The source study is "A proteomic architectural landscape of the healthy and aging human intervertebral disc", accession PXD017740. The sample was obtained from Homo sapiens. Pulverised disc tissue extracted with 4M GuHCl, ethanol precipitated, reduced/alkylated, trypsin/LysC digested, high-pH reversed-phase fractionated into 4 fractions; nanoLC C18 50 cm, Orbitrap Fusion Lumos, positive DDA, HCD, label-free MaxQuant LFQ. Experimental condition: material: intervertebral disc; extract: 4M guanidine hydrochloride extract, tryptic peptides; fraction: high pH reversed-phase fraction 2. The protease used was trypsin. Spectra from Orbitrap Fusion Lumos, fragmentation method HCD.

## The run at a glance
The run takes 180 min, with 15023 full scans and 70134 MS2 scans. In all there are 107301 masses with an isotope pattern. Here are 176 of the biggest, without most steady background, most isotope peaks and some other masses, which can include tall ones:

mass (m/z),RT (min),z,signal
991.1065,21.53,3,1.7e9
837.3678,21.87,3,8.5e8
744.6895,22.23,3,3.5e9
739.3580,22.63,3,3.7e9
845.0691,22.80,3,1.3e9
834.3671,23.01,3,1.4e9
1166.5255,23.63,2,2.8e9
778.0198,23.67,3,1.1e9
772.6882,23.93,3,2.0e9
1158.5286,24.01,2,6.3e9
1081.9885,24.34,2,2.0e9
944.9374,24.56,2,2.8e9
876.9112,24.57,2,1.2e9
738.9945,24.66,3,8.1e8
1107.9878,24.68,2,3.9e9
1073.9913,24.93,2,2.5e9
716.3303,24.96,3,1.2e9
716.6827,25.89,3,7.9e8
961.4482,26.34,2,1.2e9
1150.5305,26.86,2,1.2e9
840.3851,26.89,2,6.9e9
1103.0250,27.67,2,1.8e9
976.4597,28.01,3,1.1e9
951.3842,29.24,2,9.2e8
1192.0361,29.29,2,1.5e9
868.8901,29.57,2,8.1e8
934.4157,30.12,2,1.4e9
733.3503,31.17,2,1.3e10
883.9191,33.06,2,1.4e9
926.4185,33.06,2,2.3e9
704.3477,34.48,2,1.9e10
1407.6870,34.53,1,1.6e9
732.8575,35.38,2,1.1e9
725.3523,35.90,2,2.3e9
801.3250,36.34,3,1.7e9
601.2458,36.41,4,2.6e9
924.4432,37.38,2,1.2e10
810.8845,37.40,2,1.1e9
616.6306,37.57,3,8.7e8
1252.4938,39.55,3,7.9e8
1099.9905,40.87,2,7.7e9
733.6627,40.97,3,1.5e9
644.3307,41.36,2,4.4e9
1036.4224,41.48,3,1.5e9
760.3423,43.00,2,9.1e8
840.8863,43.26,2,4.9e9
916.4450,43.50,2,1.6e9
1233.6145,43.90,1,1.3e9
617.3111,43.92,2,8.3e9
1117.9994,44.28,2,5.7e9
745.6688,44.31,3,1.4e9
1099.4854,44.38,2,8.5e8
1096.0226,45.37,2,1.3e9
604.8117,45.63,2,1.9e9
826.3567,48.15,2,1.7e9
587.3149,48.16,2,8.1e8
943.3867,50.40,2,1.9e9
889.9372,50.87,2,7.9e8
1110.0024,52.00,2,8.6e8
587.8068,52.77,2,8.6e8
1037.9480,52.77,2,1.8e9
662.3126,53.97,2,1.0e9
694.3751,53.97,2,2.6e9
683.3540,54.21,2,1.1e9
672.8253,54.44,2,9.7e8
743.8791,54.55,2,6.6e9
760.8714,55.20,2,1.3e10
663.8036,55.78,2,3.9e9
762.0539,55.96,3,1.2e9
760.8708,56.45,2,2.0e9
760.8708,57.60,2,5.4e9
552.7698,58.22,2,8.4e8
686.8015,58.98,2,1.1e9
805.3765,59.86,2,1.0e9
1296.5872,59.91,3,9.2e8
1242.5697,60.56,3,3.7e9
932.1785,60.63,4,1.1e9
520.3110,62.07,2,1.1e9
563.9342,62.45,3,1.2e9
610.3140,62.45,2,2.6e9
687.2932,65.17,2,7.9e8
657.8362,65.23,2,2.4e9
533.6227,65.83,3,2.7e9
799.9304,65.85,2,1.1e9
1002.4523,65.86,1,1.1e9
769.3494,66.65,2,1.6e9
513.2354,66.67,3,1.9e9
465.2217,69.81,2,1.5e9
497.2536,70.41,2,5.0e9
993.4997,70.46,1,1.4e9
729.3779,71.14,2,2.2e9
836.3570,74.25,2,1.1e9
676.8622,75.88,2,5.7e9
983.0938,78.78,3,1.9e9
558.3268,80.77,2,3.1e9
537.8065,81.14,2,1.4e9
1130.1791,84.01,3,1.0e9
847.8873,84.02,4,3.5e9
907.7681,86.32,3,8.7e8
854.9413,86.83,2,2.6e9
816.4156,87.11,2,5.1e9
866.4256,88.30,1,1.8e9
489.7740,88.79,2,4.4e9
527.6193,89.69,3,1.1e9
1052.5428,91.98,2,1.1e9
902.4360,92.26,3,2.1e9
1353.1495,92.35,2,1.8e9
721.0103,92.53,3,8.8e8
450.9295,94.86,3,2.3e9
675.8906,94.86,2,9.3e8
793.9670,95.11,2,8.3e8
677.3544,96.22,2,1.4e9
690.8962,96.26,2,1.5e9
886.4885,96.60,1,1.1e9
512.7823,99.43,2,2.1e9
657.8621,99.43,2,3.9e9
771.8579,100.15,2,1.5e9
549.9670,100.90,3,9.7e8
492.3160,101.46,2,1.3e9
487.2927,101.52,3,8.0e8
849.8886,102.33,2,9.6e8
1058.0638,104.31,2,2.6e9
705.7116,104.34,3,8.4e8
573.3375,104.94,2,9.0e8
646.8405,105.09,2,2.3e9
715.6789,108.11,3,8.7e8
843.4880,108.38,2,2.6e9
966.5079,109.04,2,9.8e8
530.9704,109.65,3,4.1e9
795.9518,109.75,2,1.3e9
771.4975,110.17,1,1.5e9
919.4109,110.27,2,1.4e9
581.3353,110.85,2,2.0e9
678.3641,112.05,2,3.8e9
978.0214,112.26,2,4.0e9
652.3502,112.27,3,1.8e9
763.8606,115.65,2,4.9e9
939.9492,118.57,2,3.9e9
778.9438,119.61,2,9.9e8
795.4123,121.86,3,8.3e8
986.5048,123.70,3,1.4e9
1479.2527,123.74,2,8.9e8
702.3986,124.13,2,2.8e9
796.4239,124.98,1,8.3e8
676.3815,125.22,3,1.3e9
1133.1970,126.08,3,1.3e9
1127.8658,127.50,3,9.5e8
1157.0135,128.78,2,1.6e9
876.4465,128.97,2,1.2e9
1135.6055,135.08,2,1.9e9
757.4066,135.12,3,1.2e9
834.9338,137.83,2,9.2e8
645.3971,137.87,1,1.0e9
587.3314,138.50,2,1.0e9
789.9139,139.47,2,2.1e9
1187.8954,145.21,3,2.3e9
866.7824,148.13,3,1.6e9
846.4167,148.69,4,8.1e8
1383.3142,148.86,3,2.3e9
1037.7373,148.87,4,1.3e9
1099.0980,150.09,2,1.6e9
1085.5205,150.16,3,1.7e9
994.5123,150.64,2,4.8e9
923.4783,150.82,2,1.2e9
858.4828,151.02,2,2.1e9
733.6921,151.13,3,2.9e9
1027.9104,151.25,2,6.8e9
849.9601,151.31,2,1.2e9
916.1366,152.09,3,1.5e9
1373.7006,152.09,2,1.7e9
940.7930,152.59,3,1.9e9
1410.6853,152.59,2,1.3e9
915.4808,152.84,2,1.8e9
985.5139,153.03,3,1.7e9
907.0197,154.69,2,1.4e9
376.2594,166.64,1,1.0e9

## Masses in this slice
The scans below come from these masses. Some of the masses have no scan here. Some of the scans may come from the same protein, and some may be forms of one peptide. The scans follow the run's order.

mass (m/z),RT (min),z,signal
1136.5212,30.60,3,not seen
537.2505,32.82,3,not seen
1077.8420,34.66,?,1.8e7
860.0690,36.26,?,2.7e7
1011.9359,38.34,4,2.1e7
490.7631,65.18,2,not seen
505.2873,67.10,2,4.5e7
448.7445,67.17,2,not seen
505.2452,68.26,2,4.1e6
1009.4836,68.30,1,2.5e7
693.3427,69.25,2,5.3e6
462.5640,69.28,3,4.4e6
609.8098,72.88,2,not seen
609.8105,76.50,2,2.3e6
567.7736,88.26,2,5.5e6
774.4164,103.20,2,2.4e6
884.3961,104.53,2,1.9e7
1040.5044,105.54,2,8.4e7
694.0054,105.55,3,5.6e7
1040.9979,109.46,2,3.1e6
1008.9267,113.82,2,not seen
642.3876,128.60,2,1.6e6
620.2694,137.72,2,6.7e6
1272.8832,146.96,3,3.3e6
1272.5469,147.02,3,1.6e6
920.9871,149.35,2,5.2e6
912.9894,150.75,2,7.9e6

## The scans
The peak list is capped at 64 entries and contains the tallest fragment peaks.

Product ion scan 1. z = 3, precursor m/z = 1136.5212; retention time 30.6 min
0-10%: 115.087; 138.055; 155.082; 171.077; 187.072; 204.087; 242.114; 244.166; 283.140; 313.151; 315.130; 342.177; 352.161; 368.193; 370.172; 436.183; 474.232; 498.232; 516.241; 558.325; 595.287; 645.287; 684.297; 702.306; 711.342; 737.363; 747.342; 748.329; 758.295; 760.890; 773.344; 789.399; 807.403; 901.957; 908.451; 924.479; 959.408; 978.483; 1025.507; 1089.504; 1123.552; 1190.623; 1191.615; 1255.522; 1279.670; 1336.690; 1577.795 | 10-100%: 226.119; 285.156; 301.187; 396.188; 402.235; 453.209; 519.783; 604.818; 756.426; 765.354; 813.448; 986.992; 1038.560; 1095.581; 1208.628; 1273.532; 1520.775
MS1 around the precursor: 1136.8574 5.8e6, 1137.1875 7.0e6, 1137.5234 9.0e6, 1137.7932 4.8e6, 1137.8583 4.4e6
Assigned peaks: no ion series assigned
Candidate sequences: unassigned

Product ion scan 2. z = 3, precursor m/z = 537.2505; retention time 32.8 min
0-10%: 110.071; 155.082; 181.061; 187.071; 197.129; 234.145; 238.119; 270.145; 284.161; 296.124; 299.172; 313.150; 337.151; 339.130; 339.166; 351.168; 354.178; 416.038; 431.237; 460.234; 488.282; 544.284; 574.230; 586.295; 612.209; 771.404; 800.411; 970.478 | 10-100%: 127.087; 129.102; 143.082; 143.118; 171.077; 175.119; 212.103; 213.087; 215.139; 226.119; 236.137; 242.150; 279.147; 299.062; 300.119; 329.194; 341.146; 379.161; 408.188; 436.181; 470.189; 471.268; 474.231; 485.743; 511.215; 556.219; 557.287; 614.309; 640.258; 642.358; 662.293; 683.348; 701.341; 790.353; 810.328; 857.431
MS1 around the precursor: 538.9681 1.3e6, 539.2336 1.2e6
Assigned peaks: 471.268 is y(5); 341.146 is int(QPD); 683.348 is y(7); 175.119 is y(1); 212.103 is int(GGP); 556.219 is b(6)-H2O; 236.137 is y(5)++; 215.139 is a(2); 574.230 is b(6); 586.295 is y(6); 354.178 is int(PQQ)
Candidate sequences:
#1 ELGC[+57.0215]GGPQQPDPAAGR, probability 90%
Source protein: Soluble scavenger receptor cysteine-rich domain-containing protein SSC5D (SSC5D, A1L4H1)

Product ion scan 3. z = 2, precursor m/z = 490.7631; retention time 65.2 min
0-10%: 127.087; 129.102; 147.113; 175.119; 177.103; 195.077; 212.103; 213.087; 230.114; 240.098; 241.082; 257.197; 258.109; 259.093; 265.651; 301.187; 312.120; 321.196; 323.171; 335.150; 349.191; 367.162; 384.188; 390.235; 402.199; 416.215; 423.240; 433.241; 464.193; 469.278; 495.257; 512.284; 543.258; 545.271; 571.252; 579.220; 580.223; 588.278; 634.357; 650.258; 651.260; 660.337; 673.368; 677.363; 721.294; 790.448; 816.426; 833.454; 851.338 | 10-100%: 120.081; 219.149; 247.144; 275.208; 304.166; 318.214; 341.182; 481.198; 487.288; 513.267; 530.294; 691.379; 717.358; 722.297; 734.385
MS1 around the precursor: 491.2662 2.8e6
Assigned peaks: 219.149 is a(2); 120.081 is imm. F; 530.294 is y(4); 734.385 is y(6); 717.358 is y(6)-NH3; 513.267 is y(4)-NH3; 247.144 is b(2); 304.166 is b(3); 318.214 is y(2); 301.187 is y(2)-NH3; 213.087 is int(PD); 384.188 is int(PDK[+43.0058]); 129.102 is y(1)-H2O; 147.113 is y(1); 816.426 is y(7)-NH3; 677.363 is y(5); 833.454 is y(7); 512.284 is y(4)-H2O; 660.337 is y(5)-NH3; 433.241 is y(3); 265.651 is y(4)++; 416.215 is y(3)-NH3
Candidate sequences:
#1 FVGFPDK[+43.0058]K, probability 90%
Source protein: Hyaluronan and proteoglycan link protein 1 (HAPLN1, P10915)

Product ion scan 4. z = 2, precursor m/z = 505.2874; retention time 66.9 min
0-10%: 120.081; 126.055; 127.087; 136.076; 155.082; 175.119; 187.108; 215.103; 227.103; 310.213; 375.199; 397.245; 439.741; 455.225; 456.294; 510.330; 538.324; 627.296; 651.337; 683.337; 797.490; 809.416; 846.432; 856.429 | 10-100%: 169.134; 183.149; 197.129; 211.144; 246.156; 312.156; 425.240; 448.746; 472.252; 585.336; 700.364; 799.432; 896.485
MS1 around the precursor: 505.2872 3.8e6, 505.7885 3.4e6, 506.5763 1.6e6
Assigned peaks: 700.364 is y(6); 448.746 is y(8)++; 799.432 is y(7); 585.336 is y(5); 472.252 is y(4); 169.134 is int(PV-CO); 312.156 is int(PVD); 896.485 is y(8); 246.156 is y(2); 197.129 is int(PV); 425.240 is b(4); 211.144 is b(2); 183.149 is a(2); 397.245 is a(4); 175.119 is y(1); 455.225 is y(4)-NH3; 187.108 is int(VD-CO); 510.330 is a(5); 651.337 is int(PVDLPE); 227.103 is int(PE); 215.103 is int(VD); 310.213 is b(3); 439.741 is y(8)-H2O++; 375.199 is y(3); 538.324 is b(5); 683.337 is y(6)-NH3
Candidate sequences:
#1 IPVDLPEAR, probability 99%
Source protein: Interleukin-17B (IL17B, Q9UHF5)

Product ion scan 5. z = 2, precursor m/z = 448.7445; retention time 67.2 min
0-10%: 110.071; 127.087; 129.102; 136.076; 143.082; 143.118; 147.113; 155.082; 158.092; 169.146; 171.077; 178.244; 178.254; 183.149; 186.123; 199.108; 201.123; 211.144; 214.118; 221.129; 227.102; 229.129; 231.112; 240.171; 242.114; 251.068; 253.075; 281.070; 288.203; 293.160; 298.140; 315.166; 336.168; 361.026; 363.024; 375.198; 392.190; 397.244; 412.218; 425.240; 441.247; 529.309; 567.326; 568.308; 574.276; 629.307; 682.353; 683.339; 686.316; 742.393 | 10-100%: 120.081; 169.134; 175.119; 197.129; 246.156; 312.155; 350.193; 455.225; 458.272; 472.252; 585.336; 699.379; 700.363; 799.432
Relative to scan 4, the neutral mass is about 113.09 Da lighter. Shared peaks include scan 4's y(1), y(2), y(3), y(4), y(5), y(6) and y(7). Moved by the same mass: that scan's b(3) to 197.129 (b(2) here), b(4) to 312.155 (b(3) here), b(5) to 425.240 (b(4) here).
Assigned peaks: 700.363 is y(6); 169.134 is a(2); 585.336 is y(5); 312.155 is b(3); 472.252 is y(4); 246.156 is y(2); 799.432 is y(7); 175.119 is y(1); 197.129 is b(2); 455.225 is y(4)-NH3; 183.149 is int(LP-CO); 397.244 is a(4); 227.102 is int(PE); 298.140 is int(PEA); 158.092 is y(1)-NH3; 425.240 is b(4); 211.144 is int(LP); 199.108 is int(PE-CO); 375.198 is y(3); 229.129 is y(2)-NH3; 683.339 is y(6)-NH3; 568.308 is y(5)-NH3; 682.353 is y(6)-H2O; 567.326 is y(5)-H2O
Candidate sequences:
#1 PVDLPEAR, probability 99%
Source protein: Interleukin-17B (IL17B, Q9UHF5)

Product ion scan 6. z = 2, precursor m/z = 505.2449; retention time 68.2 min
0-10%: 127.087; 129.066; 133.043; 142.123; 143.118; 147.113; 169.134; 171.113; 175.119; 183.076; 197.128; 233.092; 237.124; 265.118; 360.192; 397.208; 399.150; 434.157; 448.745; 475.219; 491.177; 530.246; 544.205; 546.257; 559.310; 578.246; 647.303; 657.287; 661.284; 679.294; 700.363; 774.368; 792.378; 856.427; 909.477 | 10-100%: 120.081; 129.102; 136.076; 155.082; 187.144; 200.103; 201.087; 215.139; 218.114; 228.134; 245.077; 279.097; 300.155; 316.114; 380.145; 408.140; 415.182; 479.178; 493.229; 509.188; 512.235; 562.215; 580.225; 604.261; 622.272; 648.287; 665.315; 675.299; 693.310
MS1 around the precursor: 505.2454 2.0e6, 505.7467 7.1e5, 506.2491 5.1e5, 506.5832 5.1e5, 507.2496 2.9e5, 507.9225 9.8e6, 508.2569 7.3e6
Assigned peaks: 201.087 is y(2)-NH3; 200.103 is y(2)-H2O; 316.114 is int(DEA); 675.299 is b(6)-H2O; 693.310 is b(6); 218.114 is y(2); 479.178 is int(YDEA); 215.139 is b(2); 136.076 is imm. Y; 187.144 is a(2); 380.145 is int(TYD); 408.140 is int(YDE); 622.272 is b(5); 493.229 is b(4); 665.315 is a(6); 415.182 is int(DEAV); 300.155 is y(3)-NH3; 509.188 is int(TYDE); 604.261 is b(5)-H2O; 360.192 is b(3)-H2O; 197.128 is b(2)-H2O; 774.368 is b(7)-H2O; 475.219 is b(4)-H2O; 792.378 is b(7)
Candidate sequences:
#1 LTYDEAVQA, probability 99%
Source protein: Hyaluronan and proteoglycan link protein 1 (HAPLN1, P10915)

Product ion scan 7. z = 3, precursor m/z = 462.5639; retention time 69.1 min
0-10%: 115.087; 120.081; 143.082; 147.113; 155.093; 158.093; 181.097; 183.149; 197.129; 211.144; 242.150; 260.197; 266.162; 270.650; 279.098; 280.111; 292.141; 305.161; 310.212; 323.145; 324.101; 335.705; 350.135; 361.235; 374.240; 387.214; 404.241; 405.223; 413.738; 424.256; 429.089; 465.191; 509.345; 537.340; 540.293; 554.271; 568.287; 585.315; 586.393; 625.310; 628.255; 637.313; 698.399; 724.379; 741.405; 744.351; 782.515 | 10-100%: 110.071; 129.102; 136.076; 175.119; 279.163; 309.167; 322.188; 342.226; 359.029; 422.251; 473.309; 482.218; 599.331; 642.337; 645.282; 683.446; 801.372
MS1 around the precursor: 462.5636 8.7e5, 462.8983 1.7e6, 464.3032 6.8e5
Assigned peaks: 645.282 is y(4); 136.076 is imm. Y; 482.218 is y(3); 642.337 is b(5); 309.167 is b(2); 322.188 is y(2); 175.119 is y(1); 110.071 is imm. H; 801.372 is y(6); 422.251 is b(3); 404.241 is b(3)-H2O; 292.141 is b(2)-NH3; 405.223 is b(3)-NH3; 625.310 is b(5)-NH3; 744.351 is y(5); 305.161 is y(2)-NH3; 465.191 is y(3)-NH3; 585.315 is b(4); 323.145 is y(4)++; 324.101 is int(YC[+57.0215]); 741.405 is b(6); 628.255 is y(4)-NH3; 120.081 is imm. F; 158.093 is y(1)-NH3; 724.379 is b(6)-NH3; 568.287 is b(4)-NH3
Candidate sequences:
#1 HK[+43.0058]LYGVYC[+57.0215]FR, probability 85%
#2 [+43.0058]-HKLYGVYC[+57.0215]FR, probability 5%
Source protein: Hyaluronan and proteoglycan link protein 1 (HAPLN1, P10915)

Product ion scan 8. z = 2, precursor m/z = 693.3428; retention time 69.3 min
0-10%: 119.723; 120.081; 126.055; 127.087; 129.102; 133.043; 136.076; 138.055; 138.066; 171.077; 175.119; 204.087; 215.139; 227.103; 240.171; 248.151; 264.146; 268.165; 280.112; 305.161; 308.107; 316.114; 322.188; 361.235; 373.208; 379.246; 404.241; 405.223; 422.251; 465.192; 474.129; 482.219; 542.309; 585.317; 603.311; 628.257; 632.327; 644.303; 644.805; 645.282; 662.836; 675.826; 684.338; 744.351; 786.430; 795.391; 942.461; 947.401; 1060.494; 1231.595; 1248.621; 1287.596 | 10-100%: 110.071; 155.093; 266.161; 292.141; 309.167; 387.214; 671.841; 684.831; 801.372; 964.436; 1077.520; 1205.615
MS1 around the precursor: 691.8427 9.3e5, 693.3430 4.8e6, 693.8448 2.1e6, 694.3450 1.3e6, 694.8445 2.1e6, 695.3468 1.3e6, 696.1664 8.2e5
Same neutral mass as scan 7, in a different charge state and at about the same time. Shared peaks include scan 7's b(3), b(4), y(1), y(2), y(3), y(4), y(5) and y(6).
Assigned peaks: 1077.520 is y(8); 964.436 is y(7); 110.071 is imm. H; 801.372 is y(6); 292.141 is b(2)-NH3; 309.167 is b(2); 684.831 is prec-NH3++; 1248.621 is y(9); 645.282 is y(4); 1231.595 is y(9)-NH3; 404.241 is b(3)-H2O; 175.119 is y(1); 136.076 is imm. Y; 120.081 is imm. F; 280.112 is int(C[+57.0215]F-CO); 744.351 is y(5); 405.223 is b(3)-NH3; 422.251 is b(3); 465.192 is y(3)-NH3; 628.257 is y(4)-NH3; 482.219 is y(3); 305.161 is y(2)-NH3; 1060.494 is y(8)-NH3; 322.188 is y(2); 684.338 is prec-H2O++; 133.043 is imm. C(cam); 947.401 is y(7)-NH3; 308.107 is int(C[+57.0215]F); 585.317 is b(4)
Candidate sequences:
#1 HK[+43.0058]LYGVYC[+57.0215]FR, probability 75%
#2 [+43.0058]-HKLYGVYC[+57.0215]FR, probability 15%
Source protein: Hyaluronan and proteoglycan link protein 1 (HAPLN1, P10915)

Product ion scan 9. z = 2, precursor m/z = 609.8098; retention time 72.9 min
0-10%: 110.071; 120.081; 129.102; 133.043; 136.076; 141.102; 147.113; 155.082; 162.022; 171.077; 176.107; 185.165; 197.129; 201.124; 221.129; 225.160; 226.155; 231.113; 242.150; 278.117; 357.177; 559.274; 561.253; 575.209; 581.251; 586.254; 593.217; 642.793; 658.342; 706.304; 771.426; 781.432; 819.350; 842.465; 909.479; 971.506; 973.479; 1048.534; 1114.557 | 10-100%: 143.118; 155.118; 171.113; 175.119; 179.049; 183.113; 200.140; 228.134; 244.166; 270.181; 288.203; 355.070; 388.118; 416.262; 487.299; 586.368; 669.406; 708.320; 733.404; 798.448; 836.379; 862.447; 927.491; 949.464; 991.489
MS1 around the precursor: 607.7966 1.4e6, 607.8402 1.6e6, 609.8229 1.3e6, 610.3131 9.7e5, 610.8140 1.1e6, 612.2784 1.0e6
Assigned peaks: 200.140 is a(2); 927.491 is y(8)-CH4SO; 991.489 is y(8); 487.299 is y(4); 798.448 is y(7)-CH4SO; 862.447 is y(7); 586.368 is y(5); 228.134 is b(2); 175.119 is y(1); 733.404 is y(6); 416.262 is y(3); 669.406 is y(6)-CH4SO; 288.203 is y(2); 357.177 is b(3); 973.479 is y(8)-H2O
Candidate sequences:
#1 NIEEM[+15.9949]VAQLR, probability 99%
Source protein: Interleukin-17B (IL17B, Q9UHF5)

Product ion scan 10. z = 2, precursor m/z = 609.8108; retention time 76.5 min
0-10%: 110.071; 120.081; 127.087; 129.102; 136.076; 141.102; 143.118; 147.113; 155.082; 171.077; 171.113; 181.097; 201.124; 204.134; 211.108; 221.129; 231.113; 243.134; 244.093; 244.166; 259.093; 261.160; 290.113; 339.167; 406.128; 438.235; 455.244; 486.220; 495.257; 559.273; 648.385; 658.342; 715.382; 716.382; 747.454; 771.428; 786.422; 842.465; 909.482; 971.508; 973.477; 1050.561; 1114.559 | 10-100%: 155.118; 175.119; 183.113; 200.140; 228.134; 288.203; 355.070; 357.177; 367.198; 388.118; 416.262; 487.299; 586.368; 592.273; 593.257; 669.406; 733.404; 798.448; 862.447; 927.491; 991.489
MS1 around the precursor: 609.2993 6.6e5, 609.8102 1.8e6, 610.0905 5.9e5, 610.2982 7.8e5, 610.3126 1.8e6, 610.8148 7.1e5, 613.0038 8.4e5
Same precursor as scan 9, but 4 min later. Recurring here: that scan's y(1), y(2), y(3), y(4), y(5), y(6), y(7) and y(8).
Assigned peaks: 200.140 is a(2); 927.491 is y(8)-CH4SO; 991.489 is y(8); 487.299 is y(4); 862.447 is y(7); 798.448 is y(7)-CH4SO; 228.134 is b(2); 586.368 is y(5); 733.404 is y(6); 416.262 is y(3); 669.406 is y(6)-CH4SO; 388.118 is int(EEM[+15.9949]-H2O); 175.119 is y(1); 288.203 is y(2); 357.177 is b(3); 973.477 is y(8)-H2O; 339.167 is b(3)-H2O; 716.382 is y(6)-NH3; 143.118 is int(VA-CO); 486.220 is b(4); 211.108 is b(2)-NH3; 243.134 is int(IE); 259.093 is int(EE); 406.128 is int(EEM[+15.9949]); 171.113 is int(VA)
Candidate sequences:
#1 NIEEM[+15.9949]VAQLR, probability 99%
Source protein: Interleukin-17B (IL17B, Q9UHF5)

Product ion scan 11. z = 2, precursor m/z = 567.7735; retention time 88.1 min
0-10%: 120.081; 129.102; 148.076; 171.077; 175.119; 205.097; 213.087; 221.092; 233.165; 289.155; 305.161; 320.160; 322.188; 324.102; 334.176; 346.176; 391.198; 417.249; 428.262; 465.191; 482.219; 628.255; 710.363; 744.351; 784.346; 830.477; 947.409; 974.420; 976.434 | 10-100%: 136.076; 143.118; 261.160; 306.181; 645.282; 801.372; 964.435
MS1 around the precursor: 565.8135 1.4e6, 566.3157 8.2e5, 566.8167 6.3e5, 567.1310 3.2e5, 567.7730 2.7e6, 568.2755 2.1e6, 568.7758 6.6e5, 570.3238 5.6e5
Compared with scan 7, the neutral mass is about 251.14 Da lighter. Shared peaks include that scan's y(1), y(2), y(3), y(4), y(5) and y(6). Shifted by that mass: scan 7's b(4) to 334.176 (b(2) here), b(5) to 391.198 (b(3) here).
Assigned peaks: 801.372 is y(6); 143.118 is a(1); 964.435 is y(7); 306.181 is a(2); 645.282 is y(4); 136.076 is imm. Y; 744.351 is y(5); 391.198 is b(3); 175.119 is y(1); 334.176 is b(2); 482.219 is y(3); 465.191 is y(3)-NH3; 120.081 is imm. F; 628.255 is y(4)-NH3; 784.346 is y(6)-NH3; 322.188 is y(2); 305.161 is y(2)-NH3; 320.160 is int(YGV); 947.409 is y(7)-NH3; 324.102 is int(YC[+57.0215]); 221.092 is int(YG)
Candidate sequences:
#1 [+57.0215]-LYGVYC[+57.0215]FR, probability 85%
Source protein: Hyaluronan and proteoglycan link protein 1 (HAPLN1, P10915)

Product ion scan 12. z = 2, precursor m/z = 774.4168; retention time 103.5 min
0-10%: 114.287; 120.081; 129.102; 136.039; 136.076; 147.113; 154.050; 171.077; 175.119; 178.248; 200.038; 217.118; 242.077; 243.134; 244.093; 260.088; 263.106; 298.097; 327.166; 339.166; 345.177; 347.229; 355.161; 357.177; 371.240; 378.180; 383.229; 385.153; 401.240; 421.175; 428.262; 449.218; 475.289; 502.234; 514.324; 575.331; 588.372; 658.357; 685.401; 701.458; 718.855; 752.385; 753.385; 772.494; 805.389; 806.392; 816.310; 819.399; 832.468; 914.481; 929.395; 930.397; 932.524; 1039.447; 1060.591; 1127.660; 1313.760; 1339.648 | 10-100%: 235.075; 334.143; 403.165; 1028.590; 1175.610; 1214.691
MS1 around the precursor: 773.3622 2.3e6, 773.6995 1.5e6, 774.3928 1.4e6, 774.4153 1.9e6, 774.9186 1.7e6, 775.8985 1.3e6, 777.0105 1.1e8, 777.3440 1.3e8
Assigned peaks: 1028.590 is y(9); 235.075 is b(2); 403.165 is b(4)-H2O; 334.143 is b(3); 1214.691 is y(11); 1313.760 is y(12); 1127.660 is y(10); 421.175 is b(4); 371.240 is y(3); 832.468 is y(7); 175.119 is y(1); 120.081 is imm. F; 502.234 is b(5)-H2O; 171.077 is b(2)-CH4SO; 658.357 is int(PVFSQV); 383.229 is int(VSVP); 685.401 is y(6); 357.177 is b(4)-CH4SO
Candidate sequences:
#1 SM[+15.9949]VSVPVFSQVPVR, probability 99%
Source protein: Interleukin-17B (IL17B, Q9UHF5)
Probably co-isolated: GDSIDQC[+57.0215]ALIQSIK [z=2] - 147.113 is y(1); 260.088 is b(3); 347.229 is y(3); 475.289 is y(4); 588.372 is y(5); 701.458 is y(6); 772.494 is y(7); 932.524 is y(8); 1175.610 is y(10)

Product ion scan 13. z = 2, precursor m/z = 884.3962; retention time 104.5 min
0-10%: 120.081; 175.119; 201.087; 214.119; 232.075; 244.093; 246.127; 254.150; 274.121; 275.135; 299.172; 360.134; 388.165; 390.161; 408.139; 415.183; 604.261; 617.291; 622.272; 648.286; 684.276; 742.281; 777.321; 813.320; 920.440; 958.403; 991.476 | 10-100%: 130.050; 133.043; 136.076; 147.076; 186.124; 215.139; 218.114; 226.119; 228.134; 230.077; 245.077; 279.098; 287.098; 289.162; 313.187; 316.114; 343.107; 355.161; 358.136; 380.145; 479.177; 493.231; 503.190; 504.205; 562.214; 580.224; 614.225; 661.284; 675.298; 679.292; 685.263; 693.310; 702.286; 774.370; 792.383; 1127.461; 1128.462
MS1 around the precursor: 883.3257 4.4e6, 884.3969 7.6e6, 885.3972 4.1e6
Relative to scan 6, this peptide measures about 758.30 Da heavier. The peaks in common include that scan's b(2), b(4), b(5), b(6) and b(7).
Assigned peaks: 147.076 is y(1); 130.050 is y(1)-NH3; 316.114 is int(DEA); 358.136 is int(NDGA); 136.076 is imm. Y; 675.298 is b(6)-H2O; 218.114 is y(2); 287.098 is int(NDG); 693.310 is b(6); 479.177 is int(YDEA); 215.139 is b(2); 380.145 is int(TYD); 774.370 is b(7)-H2O; 504.205 is y(5); 230.077 is int(ND); 228.134 is int(VQ); 792.383 is b(7); 245.077 is int(DE); 503.190 is int(C[+57.0215]LND); 493.231 is b(4); 279.098 is int(YD); 133.043 is imm. C(cam); 622.272 is b(5); 777.321 is y(7); 388.165 is int(C[+57.0215]LN); 617.291 is y(6); 246.127 is int(C[+57.0215]L-CO); 275.135 is y(3); 232.075 is int(AC[+57.0215]); 920.440 is b(8); 299.172 is int(AVQ); 201.087 is y(2)-NH3; 360.134 is int(QAC[+57.0215]); 958.403 is y(9)-H2O; 415.183 is int(DEAV); 274.121 is int(C[+57.0215]L); 604.261 is b(5)-H2O; 390.161 is y(4); 244.093 is int(DGA); 991.476 is b(9); 408.139 is int(YDE)
Candidate sequences:
#1 LTYDEAVQAC[+57.0215]LNDGAQ, probability 99%
Source protein: Hyaluronan and proteoglycan link protein 1 (HAPLN1, P10915)

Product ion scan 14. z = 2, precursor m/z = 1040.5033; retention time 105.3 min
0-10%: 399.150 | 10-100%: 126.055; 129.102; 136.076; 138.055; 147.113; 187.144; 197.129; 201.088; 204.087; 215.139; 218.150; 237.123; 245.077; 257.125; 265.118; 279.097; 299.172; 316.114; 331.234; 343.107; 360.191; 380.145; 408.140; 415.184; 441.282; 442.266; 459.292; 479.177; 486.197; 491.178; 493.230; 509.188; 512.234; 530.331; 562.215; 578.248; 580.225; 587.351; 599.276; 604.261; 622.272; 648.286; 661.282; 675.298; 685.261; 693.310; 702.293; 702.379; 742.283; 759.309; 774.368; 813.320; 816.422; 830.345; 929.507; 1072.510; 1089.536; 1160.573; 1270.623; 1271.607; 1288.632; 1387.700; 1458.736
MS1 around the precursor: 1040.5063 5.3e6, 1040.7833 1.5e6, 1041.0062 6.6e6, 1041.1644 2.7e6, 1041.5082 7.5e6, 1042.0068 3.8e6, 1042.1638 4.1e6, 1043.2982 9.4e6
Compared with scan 13, the neutral mass is about 312.21 Da heavier. Recurring here: that scan's b(2), b(4), b(5) and b(6). Moved by the same mass: scan 13's y(1) to 459.292 (y(4) here), y(2) to 530.331 (y(5) here), y(3) to 587.351 (y(6) here), y(4) to 702.379 (y(7) here), y(5) to 816.422 (y(8) here).
Assigned peaks: 1160.573 is y(11); 587.351 is y(6); 1288.632 is y(12); 1089.536 is y(10); 1271.607 is y(12)-NH3; 316.114 is int(DEA); 136.076 is imm. Y; 816.422 is y(8); 1387.700 is y(13); 380.145 is int(TYD); 479.177 is int(YDEA); 218.150 is y(2); 929.507 is y(9); 279.097 is int(YD); 215.139 is b(2); 702.379 is y(7); 408.140 is int(YDE); 675.298 is b(6)-H2O; 459.292 is y(4); 245.077 is int(DE); 493.230 is b(4); 693.310 is b(6); 1458.736 is y(14); 331.234 is y(3); 147.113 is y(1); 1270.623 is y(12)-H2O; 415.184 is int(DEAV); 442.266 is y(4)-NH3; 187.144 is a(2); 129.102 is y(1)-H2O; 509.188 is int(TYDE); 257.125 is int(GAQ); 622.272 is b(5); 604.261 is b(5)-H2O; 197.129 is b(2)-H2O; 360.191 is b(3)-H2O; 774.368 is b(7)-H2O; 1072.510 is y(10)-NH3; 237.123 is int(TY-CO); 299.172 is int(AVQ); 530.331 is y(5); 265.118 is int(TY); 441.282 is y(4)-H2O; 201.088 is int(EA)
Candidate sequences:
#1 LTYDEAVQAC[+57.0215]LNDGAQIAK, probability 99%
Source protein: Hyaluronan and proteoglycan link protein 1 (HAPLN1, P10915)

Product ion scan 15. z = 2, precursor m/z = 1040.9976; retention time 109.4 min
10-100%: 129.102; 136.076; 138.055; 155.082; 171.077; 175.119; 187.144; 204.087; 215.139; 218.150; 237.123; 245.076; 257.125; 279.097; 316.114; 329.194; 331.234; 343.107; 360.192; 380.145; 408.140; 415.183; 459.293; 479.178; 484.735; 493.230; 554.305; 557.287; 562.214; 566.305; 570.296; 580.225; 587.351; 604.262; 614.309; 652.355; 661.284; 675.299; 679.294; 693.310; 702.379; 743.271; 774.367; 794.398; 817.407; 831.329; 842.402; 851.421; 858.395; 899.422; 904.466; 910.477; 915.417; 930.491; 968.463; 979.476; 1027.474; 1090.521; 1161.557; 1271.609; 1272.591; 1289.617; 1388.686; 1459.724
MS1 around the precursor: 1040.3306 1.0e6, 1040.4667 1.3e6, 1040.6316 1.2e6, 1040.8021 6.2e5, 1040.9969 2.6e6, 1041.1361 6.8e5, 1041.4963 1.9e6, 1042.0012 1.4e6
Compared with scan 14, this peptide measures about 0.99 Da heavier. Recurring here: scan 14's b(2), b(4), b(6), y(2), y(3), y(4), y(6) and y(7). Shifted by that mass: scan 14's y(8) to 817.407, y(9) to 930.491, y(10) to 1090.521, y(11) to 1161.557, y(12) to 1289.617.
Assigned peaks: 1161.557 is y(11); 587.351 is y(6); 1289.617 is y(12); 1090.521 is y(10); 1272.591 is y(12)-NH3; 316.114 is int(DEA); 136.076 is imm. Y; 1388.686 is y(13); 702.379 is y(7); 817.407 is y(8); 380.145 is int(TYD); 675.299 is b(6)-H2O; 279.097 is int(YD); 479.178 is int(YDEA); 1459.724 is y(14); 459.293 is y(4); 215.139 is b(2); 218.150 is y(2); 408.140 is int(YDE); 245.076 is int(DE); 930.491 is y(9); 1271.609 is y(12)-H2O; 493.230 is b(4); 693.310 is b(6); 331.234 is y(3); 187.144 is a(2); 604.262 is b(5)-H2O; 360.192 is b(3)-H2O; 415.183 is int(DEAV); 257.125 is int(GAQ); 774.367 is b(7)-H2O; 129.102 is y(1)-H2O
Candidate sequences:
#1 LTYDEAVQAC[+57.0215]LN[+0.9840]DGAQIAK, probability 99%
Source protein: Hyaluronan and proteoglycan link protein 1 (HAPLN1, P10915)

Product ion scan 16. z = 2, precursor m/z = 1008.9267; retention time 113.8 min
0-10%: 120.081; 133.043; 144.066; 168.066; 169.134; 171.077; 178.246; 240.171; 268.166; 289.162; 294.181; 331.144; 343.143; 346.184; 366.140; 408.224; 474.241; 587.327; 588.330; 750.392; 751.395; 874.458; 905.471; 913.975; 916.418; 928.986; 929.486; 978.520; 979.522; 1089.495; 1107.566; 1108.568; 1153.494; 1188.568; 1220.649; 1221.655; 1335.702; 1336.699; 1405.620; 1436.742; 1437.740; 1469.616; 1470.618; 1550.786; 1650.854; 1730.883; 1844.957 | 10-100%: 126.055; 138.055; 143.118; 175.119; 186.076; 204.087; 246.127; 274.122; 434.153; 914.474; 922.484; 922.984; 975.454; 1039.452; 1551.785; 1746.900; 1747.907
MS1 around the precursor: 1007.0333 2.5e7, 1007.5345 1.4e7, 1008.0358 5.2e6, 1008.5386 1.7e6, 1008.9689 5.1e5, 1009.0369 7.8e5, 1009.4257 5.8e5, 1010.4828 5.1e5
Assigned peaks: 434.153 is b(3); 246.127 is a(2); 975.454 is y(8)-CH4SO; 175.119 is y(1); 1039.452 is y(8); 274.122 is b(2); 1089.495 is y(9)-CH4SO; 1405.620 is y(12)-CH4SO; 1153.494 is y(9); 133.043 is a(1); 1188.568 is y(10)-CH4SO; 120.081 is imm. F; 1470.618 is b(12) M+1; 1469.616 is b(12)
Candidate sequences:
#1 C[+57.0215]LC[+57.0215]LGC[+57.0215]VNPFTM[+15.9949]QEDR isolated at M+1, probability 70%
#2 C[+57.0215]LC[+57.0215]LGC[+57.0215]VNP[+15.9949]FTMQEDR isolated at M+1, probability 5%
Source protein: Interleukin-17B (IL17B, Q9UHF5), if the peptide is right

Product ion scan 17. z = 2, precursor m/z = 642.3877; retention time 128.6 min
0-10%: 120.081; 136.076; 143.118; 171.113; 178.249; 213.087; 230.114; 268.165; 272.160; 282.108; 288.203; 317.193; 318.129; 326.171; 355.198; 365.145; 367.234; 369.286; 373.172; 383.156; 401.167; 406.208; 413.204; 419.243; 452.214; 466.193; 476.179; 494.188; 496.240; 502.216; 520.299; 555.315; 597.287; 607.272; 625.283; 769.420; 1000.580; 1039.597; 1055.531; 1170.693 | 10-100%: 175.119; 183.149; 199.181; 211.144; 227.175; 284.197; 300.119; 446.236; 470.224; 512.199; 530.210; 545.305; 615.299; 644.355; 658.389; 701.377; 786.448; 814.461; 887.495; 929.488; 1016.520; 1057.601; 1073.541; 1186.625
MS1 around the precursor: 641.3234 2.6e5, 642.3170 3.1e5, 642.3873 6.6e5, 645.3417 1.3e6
Assigned peaks: 1057.601 is y(10); 887.495 is y(8); 199.181 is a(2); 284.197 is b(3); 786.448 is y(7); 658.389 is y(6); 545.305 is y(5); 227.175 is b(2); 175.119 is y(1); 446.236 is y(4); 1000.580 is y(9); 317.193 is y(3); 520.299 is y(10)-H2O++; 272.160 is int(GLT); 769.420 is y(7)-NH3; 1170.693 is y(11); 1039.597 is y(10)-H2O
Candidate sequences:
#1 LLGLTQLVEAAR, probability 99%
Source protein: Soluble scavenger receptor cysteine-rich domain-containing protein SSC5D (SSC5D, A1L4H1)

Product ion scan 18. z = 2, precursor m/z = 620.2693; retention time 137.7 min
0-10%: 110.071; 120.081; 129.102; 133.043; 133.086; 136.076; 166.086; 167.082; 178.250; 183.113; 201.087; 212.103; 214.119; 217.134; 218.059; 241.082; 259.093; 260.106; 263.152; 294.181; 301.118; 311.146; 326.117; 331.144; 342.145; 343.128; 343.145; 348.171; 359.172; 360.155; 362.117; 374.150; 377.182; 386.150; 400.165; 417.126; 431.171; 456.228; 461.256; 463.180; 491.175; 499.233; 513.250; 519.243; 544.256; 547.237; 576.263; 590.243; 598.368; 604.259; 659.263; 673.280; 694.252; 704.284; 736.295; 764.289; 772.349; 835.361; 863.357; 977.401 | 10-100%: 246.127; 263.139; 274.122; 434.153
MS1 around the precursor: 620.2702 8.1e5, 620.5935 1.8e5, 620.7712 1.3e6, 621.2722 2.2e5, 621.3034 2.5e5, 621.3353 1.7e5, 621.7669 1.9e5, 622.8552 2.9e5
Assigned peaks: 263.139 is y(2); 434.153 is b(3); 246.127 is a(2); 274.122 is b(2); 764.289 is b(6); 133.043 is a(1); 604.259 is b(5); 331.144 is int(C[+57.0215]LG); 547.237 is b(4); 491.175 is int(C[+57.0215]LGC[+57.0215]); 377.182 is y(3); 120.081 is imm. F; 863.357 is b(7); 360.155 is y(3)-NH3; 977.401 is b(8); 359.172 is y(3)-H2O; 374.150 is int(C[+57.0215]VN); 218.059 is int(GC[+57.0215]); 431.171 is int(GC[+57.0215]VN); 736.295 is a(6); 576.263 is a(5); 214.119 is int(VN); 519.243 is a(4); 212.103 is int(NP); 835.361 is a(7); 260.106 is int(C[+57.0215]V); 166.086 is y(1)
Candidate sequences:
#1 C[+57.0215]LC[+57.0215]LGC[+57.0215]VNPF, probability 99%
Source protein: Interleukin-17B (IL17B, Q9UHF5)

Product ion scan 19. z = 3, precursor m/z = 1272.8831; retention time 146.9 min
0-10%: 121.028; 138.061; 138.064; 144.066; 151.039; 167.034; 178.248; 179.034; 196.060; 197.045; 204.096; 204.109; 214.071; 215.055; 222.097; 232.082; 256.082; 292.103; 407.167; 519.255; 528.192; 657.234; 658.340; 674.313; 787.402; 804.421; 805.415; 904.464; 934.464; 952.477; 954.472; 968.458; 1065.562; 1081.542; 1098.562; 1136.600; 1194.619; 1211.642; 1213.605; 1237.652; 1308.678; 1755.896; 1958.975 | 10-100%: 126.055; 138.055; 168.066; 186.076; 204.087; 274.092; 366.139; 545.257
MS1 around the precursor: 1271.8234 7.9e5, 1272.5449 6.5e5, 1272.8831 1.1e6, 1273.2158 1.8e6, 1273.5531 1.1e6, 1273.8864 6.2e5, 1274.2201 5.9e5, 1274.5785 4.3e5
Assigned peaks: 204.087 is HexNAc oxonium; 138.055 is HexNAc fragment oxonium; 366.139 is HexHexNAc oxonium; 168.066 is HexNAc-2H2O oxonium; 186.076 is HexNAc-H2O oxonium; 545.257 is y(5); 952.477 is y(8); 144.066 is HexNAc fragment oxonium; 1958.975 is Y1; 805.415 is y(7); 658.340 is y(6); 528.192 is Hex2HexNAc oxonium; 1755.896 is Y0; 1065.562 is y(9); 1136.600 is y(10); 787.402 is b(8)-NH3; 1194.619 is b(11)-NH3; 1237.652 is y(11); 674.313 is b(7)-NH3; 1081.542 is b(10)-NH3; 934.464 is b(9)-NH3; 1098.562 is b(10); 519.255 is b(5); 804.421 is b(8); 1211.642 is b(11)
Candidate sequences:
#1 YLGNATAIFFLPDEGK carrying about 2061 Da of N-glycan of unsettled composition, probability 90%
Source protein: Alpha-1-antitrypsin (SERPINA1, P01009)

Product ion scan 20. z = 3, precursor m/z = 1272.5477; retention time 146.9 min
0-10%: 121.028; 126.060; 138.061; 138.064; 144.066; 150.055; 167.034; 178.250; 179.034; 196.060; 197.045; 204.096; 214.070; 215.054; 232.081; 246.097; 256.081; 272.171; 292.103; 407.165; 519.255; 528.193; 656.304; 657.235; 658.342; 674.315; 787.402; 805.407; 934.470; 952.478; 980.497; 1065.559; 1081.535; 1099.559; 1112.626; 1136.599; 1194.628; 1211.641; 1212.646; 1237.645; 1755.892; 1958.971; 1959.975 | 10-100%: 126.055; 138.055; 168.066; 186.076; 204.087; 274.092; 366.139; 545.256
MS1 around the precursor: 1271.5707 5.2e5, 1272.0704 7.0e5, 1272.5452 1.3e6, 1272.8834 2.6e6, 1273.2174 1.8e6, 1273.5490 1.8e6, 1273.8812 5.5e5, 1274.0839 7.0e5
Assigned peaks: 138.055 is HexNAc fragment oxonium; 204.087 is HexNAc oxonium; 366.139 is HexHexNAc oxonium; 168.066 is HexNAc-2H2O oxonium; 274.092 is NeuAc-H2O oxonium; 186.076 is HexNAc-H2O oxonium; 545.256 is y(5); 952.478 is y(8); 292.103 is NeuAc oxonium; 144.066 is HexNAc fragment oxonium; 1959.975 is Y1 M+1; 658.342 is y(6); 1958.971 is Y1; 1065.559 is y(9); 528.193 is Hex2HexNAc oxonium; 805.407 is y(7); 787.402 is b(8)-NH3; 1136.599 is y(10); 1755.892 is Y0; 1237.645 is y(11); 1194.628 is b(11)-NH3; 674.315 is b(7)-NH3; 519.255 is b(5); 1212.646 is b(11) M+1; 657.235 is HexHexNAcNeuAc oxonium; 934.470 is b(9)-NH3; 1081.535 is b(10)-NH3; 1211.641 is b(11)
Candidate sequences:
#1 YLGNATAIFFLPDEGK with an N-glycan of about 2060 Da, composition not settled, probability 90%
Source protein: Alpha-1-antitrypsin (SERPINA1, P01009)

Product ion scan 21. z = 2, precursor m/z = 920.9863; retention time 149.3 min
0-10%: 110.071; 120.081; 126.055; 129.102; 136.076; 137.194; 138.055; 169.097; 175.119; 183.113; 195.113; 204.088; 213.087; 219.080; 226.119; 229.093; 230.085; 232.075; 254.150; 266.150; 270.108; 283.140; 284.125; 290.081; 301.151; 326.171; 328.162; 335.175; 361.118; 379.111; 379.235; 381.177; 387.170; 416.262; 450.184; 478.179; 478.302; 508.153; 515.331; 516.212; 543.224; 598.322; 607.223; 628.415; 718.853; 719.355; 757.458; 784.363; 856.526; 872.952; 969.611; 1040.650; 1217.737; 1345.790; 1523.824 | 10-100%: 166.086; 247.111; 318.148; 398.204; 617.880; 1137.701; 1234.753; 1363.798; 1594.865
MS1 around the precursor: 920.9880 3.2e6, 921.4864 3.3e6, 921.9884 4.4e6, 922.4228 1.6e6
Assigned peaks: 1234.753 is y(12); 617.880 is y(12)++; 247.111 is b(2); 1137.701 is y(11); 318.148 is b(3); 1363.798 is y(13); 1594.865 is y(15); 856.526 is y(8); 757.458 is y(7); 1523.824 is y(14); 175.119 is y(1); 969.611 is y(9); 628.415 is y(6); 416.262 is y(4); 361.118 is int(AC[+57.0215]E); 478.179 is b(4); 232.075 is int(AC[+57.0215]); 290.081 is int(C[+57.0215]E); 607.223 is b(5); 1040.650 is y(10); 169.097 is int(PA); 543.224 is b(5)-CH4SO; 379.111 is int(M[+15.9949]AC[+57.0215]); 266.150 is int(PPA); 219.080 is int(M[+15.9949]A); 515.331 is y(5); 508.153 is int(M[+15.9949]AC[+57.0215]E); 478.302 is int(PPALV); 1217.737 is y(12)-NH3; 379.235 is int(PPAL); 1345.790 is y(13)-H2O; 183.113 is b(2)-CH4SO; 195.113 is int(PP); 450.184 is a(4); 254.150 is b(3)-CH4SO
Candidate sequences:
#1 VM[+15.9949]AC[+57.0215]EPPALVELVAAVR, probability 99%
Source protein: Soluble scavenger receptor cysteine-rich domain-containing protein SSC5D (SSC5D, A1L4H1)

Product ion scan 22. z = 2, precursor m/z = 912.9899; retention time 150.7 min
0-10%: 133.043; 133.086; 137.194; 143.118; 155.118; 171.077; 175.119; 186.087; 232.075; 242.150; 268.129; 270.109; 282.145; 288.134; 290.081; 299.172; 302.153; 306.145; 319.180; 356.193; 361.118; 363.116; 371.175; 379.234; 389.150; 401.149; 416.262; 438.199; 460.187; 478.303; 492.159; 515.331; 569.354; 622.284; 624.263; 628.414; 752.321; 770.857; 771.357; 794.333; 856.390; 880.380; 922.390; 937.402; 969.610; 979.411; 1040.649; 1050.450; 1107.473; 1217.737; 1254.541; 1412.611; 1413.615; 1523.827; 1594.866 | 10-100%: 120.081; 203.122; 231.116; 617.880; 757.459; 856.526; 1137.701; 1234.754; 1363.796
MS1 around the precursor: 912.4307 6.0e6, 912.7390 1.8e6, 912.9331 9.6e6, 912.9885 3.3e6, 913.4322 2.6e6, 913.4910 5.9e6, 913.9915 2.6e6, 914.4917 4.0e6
Against scan 21, the neutral mass is about 15.99 Da lighter. Recurring here: scan 21's y(9), y(10), y(11), y(12), y(12)++, y(13), y(14) and y(15). Moved by the same mass: that scan's b(2) to 231.116, b(3) to 302.153.
Assigned peaks: 1234.754 is y(12); 617.880 is y(12)++; 1137.701 is y(11); 231.116 is b(2); 856.526 is y(8); 757.459 is y(7); 1363.796 is y(13); 203.122 is a(2); 969.610 is y(9); 302.153 is b(3); 232.075 is int(AC[+57.0215]); 1040.649 is y(10); 290.081 is int(C[+57.0215]E); 628.414 is y(6); 361.118 is int(AC[+57.0215]E); 569.354 is y(11)++; 416.262 is y(4); 1523.827 is y(14); 175.119 is y(1); 1594.866 is y(15); 492.159 is int(MAC[+57.0215]E); 133.043 is imm. C(cam); 379.234 is int(PPAL); 478.303 is int(PPALV); 242.150 is int(VAA); 515.331 is y(5); 1217.737 is y(12)-NH3; 363.116 is int(MAC[+57.0215])
Candidate sequences:
#1 VMAC[+57.0215]EPPALVELVAAVR, probability 99%
Source protein: Soluble scavenger receptor cysteine-rich domain-containing protein SSC5D (SSC5D, A1L4H1)

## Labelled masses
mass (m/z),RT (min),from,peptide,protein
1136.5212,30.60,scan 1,not assigned,-
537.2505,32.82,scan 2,ELGC[+57.0215]GGPQQPDPAAGR,SSC5D
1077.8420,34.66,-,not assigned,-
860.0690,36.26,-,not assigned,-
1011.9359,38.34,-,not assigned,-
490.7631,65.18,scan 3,FVGFPDK[+43.0058]K,HAPLN1
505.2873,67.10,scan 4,IPVDLPEAR,IL17B
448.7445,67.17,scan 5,PVDLPEAR,IL17B
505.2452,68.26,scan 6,LTYDEAVQA,HAPLN1
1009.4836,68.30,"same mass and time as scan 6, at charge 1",LTYDEAVQA,HAPLN1
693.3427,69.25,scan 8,HK[+43.0058]LYGVYC[+57.0215]FR (site uncertain),HAPLN1
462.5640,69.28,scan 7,HK[+43.0058]LYGVYC[+57.0215]FR (site uncertain),HAPLN1
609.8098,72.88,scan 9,NIEEM[+15.9949]VAQLR,IL17B
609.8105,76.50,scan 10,NIEEM[+15.9949]VAQLR,IL17B
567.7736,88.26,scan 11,[+57.0215]-LYGVYC[+57.0215]FR,HAPLN1
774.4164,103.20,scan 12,SM[+15.9949]VSVPVFSQVPVR,IL17B
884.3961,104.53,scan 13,LTYDEAVQAC[+57.0215]LNDGAQ,HAPLN1
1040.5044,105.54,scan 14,LTYDEAVQAC[+57.0215]LNDGAQIAK,HAPLN1
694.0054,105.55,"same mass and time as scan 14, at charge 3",LTYDEAVQAC[+57.0215]LNDGAQIAK,HAPLN1
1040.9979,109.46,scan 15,LTYDEAVQAC[+57.0215]LN[+0.9840]DGAQIAK,HAPLN1
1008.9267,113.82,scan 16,C[+57.0215]LC[+57.0215]LGC[+57.0215]VNPFTM[+15.9949]QEDR isolated at M+1 (uncertain),"IL17B, if the peptide is right"
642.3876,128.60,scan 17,LLGLTQLVEAAR,SSC5D
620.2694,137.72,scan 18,C[+57.0215]LC[+57.0215]LGC[+57.0215]VNPF,IL17B
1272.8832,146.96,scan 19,YLGNATAIFFLPDEGK carrying about 2061 Da of N-glycan of unsettled composition,SERPINA1
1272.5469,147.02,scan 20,"YLGNATAIFFLPDEGK with an N-glycan of about 2060 Da, composition not settled",SERPINA1
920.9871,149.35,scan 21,VM[+15.9949]AC[+57.0215]EPPALVELVAAVR,SSC5D
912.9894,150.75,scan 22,VMAC[+57.0215]EPPALVELVAAVR,SSC5D

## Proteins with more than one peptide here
- Scans 2, 17, 21 and 22: 3 peptides of Soluble scavenger receptor cysteine-rich domain-containing protein SSC5D (SSC5D, A1L4H1). These scans cover residues 507-522, 1482-1498 and 1522-1533 of its 1573 residues.
- Scans 3, 6, 7, 8, 11, 13, 14 and 15: 6 peptides of Hyaluronan and proteoglycan link protein 1 (HAPLN1, P10915). These scans cover residues 270-288 and 334-351 of its 354 residues.
- Scans 4, 5, 9, 10, 12 and 18: 5 peptides of Interleukin-17B (IL17B, Q9UHF5). These scans cover residues 65-74, 112-130 and 137-150 of its 180 residues. Scan 16 may belong here too.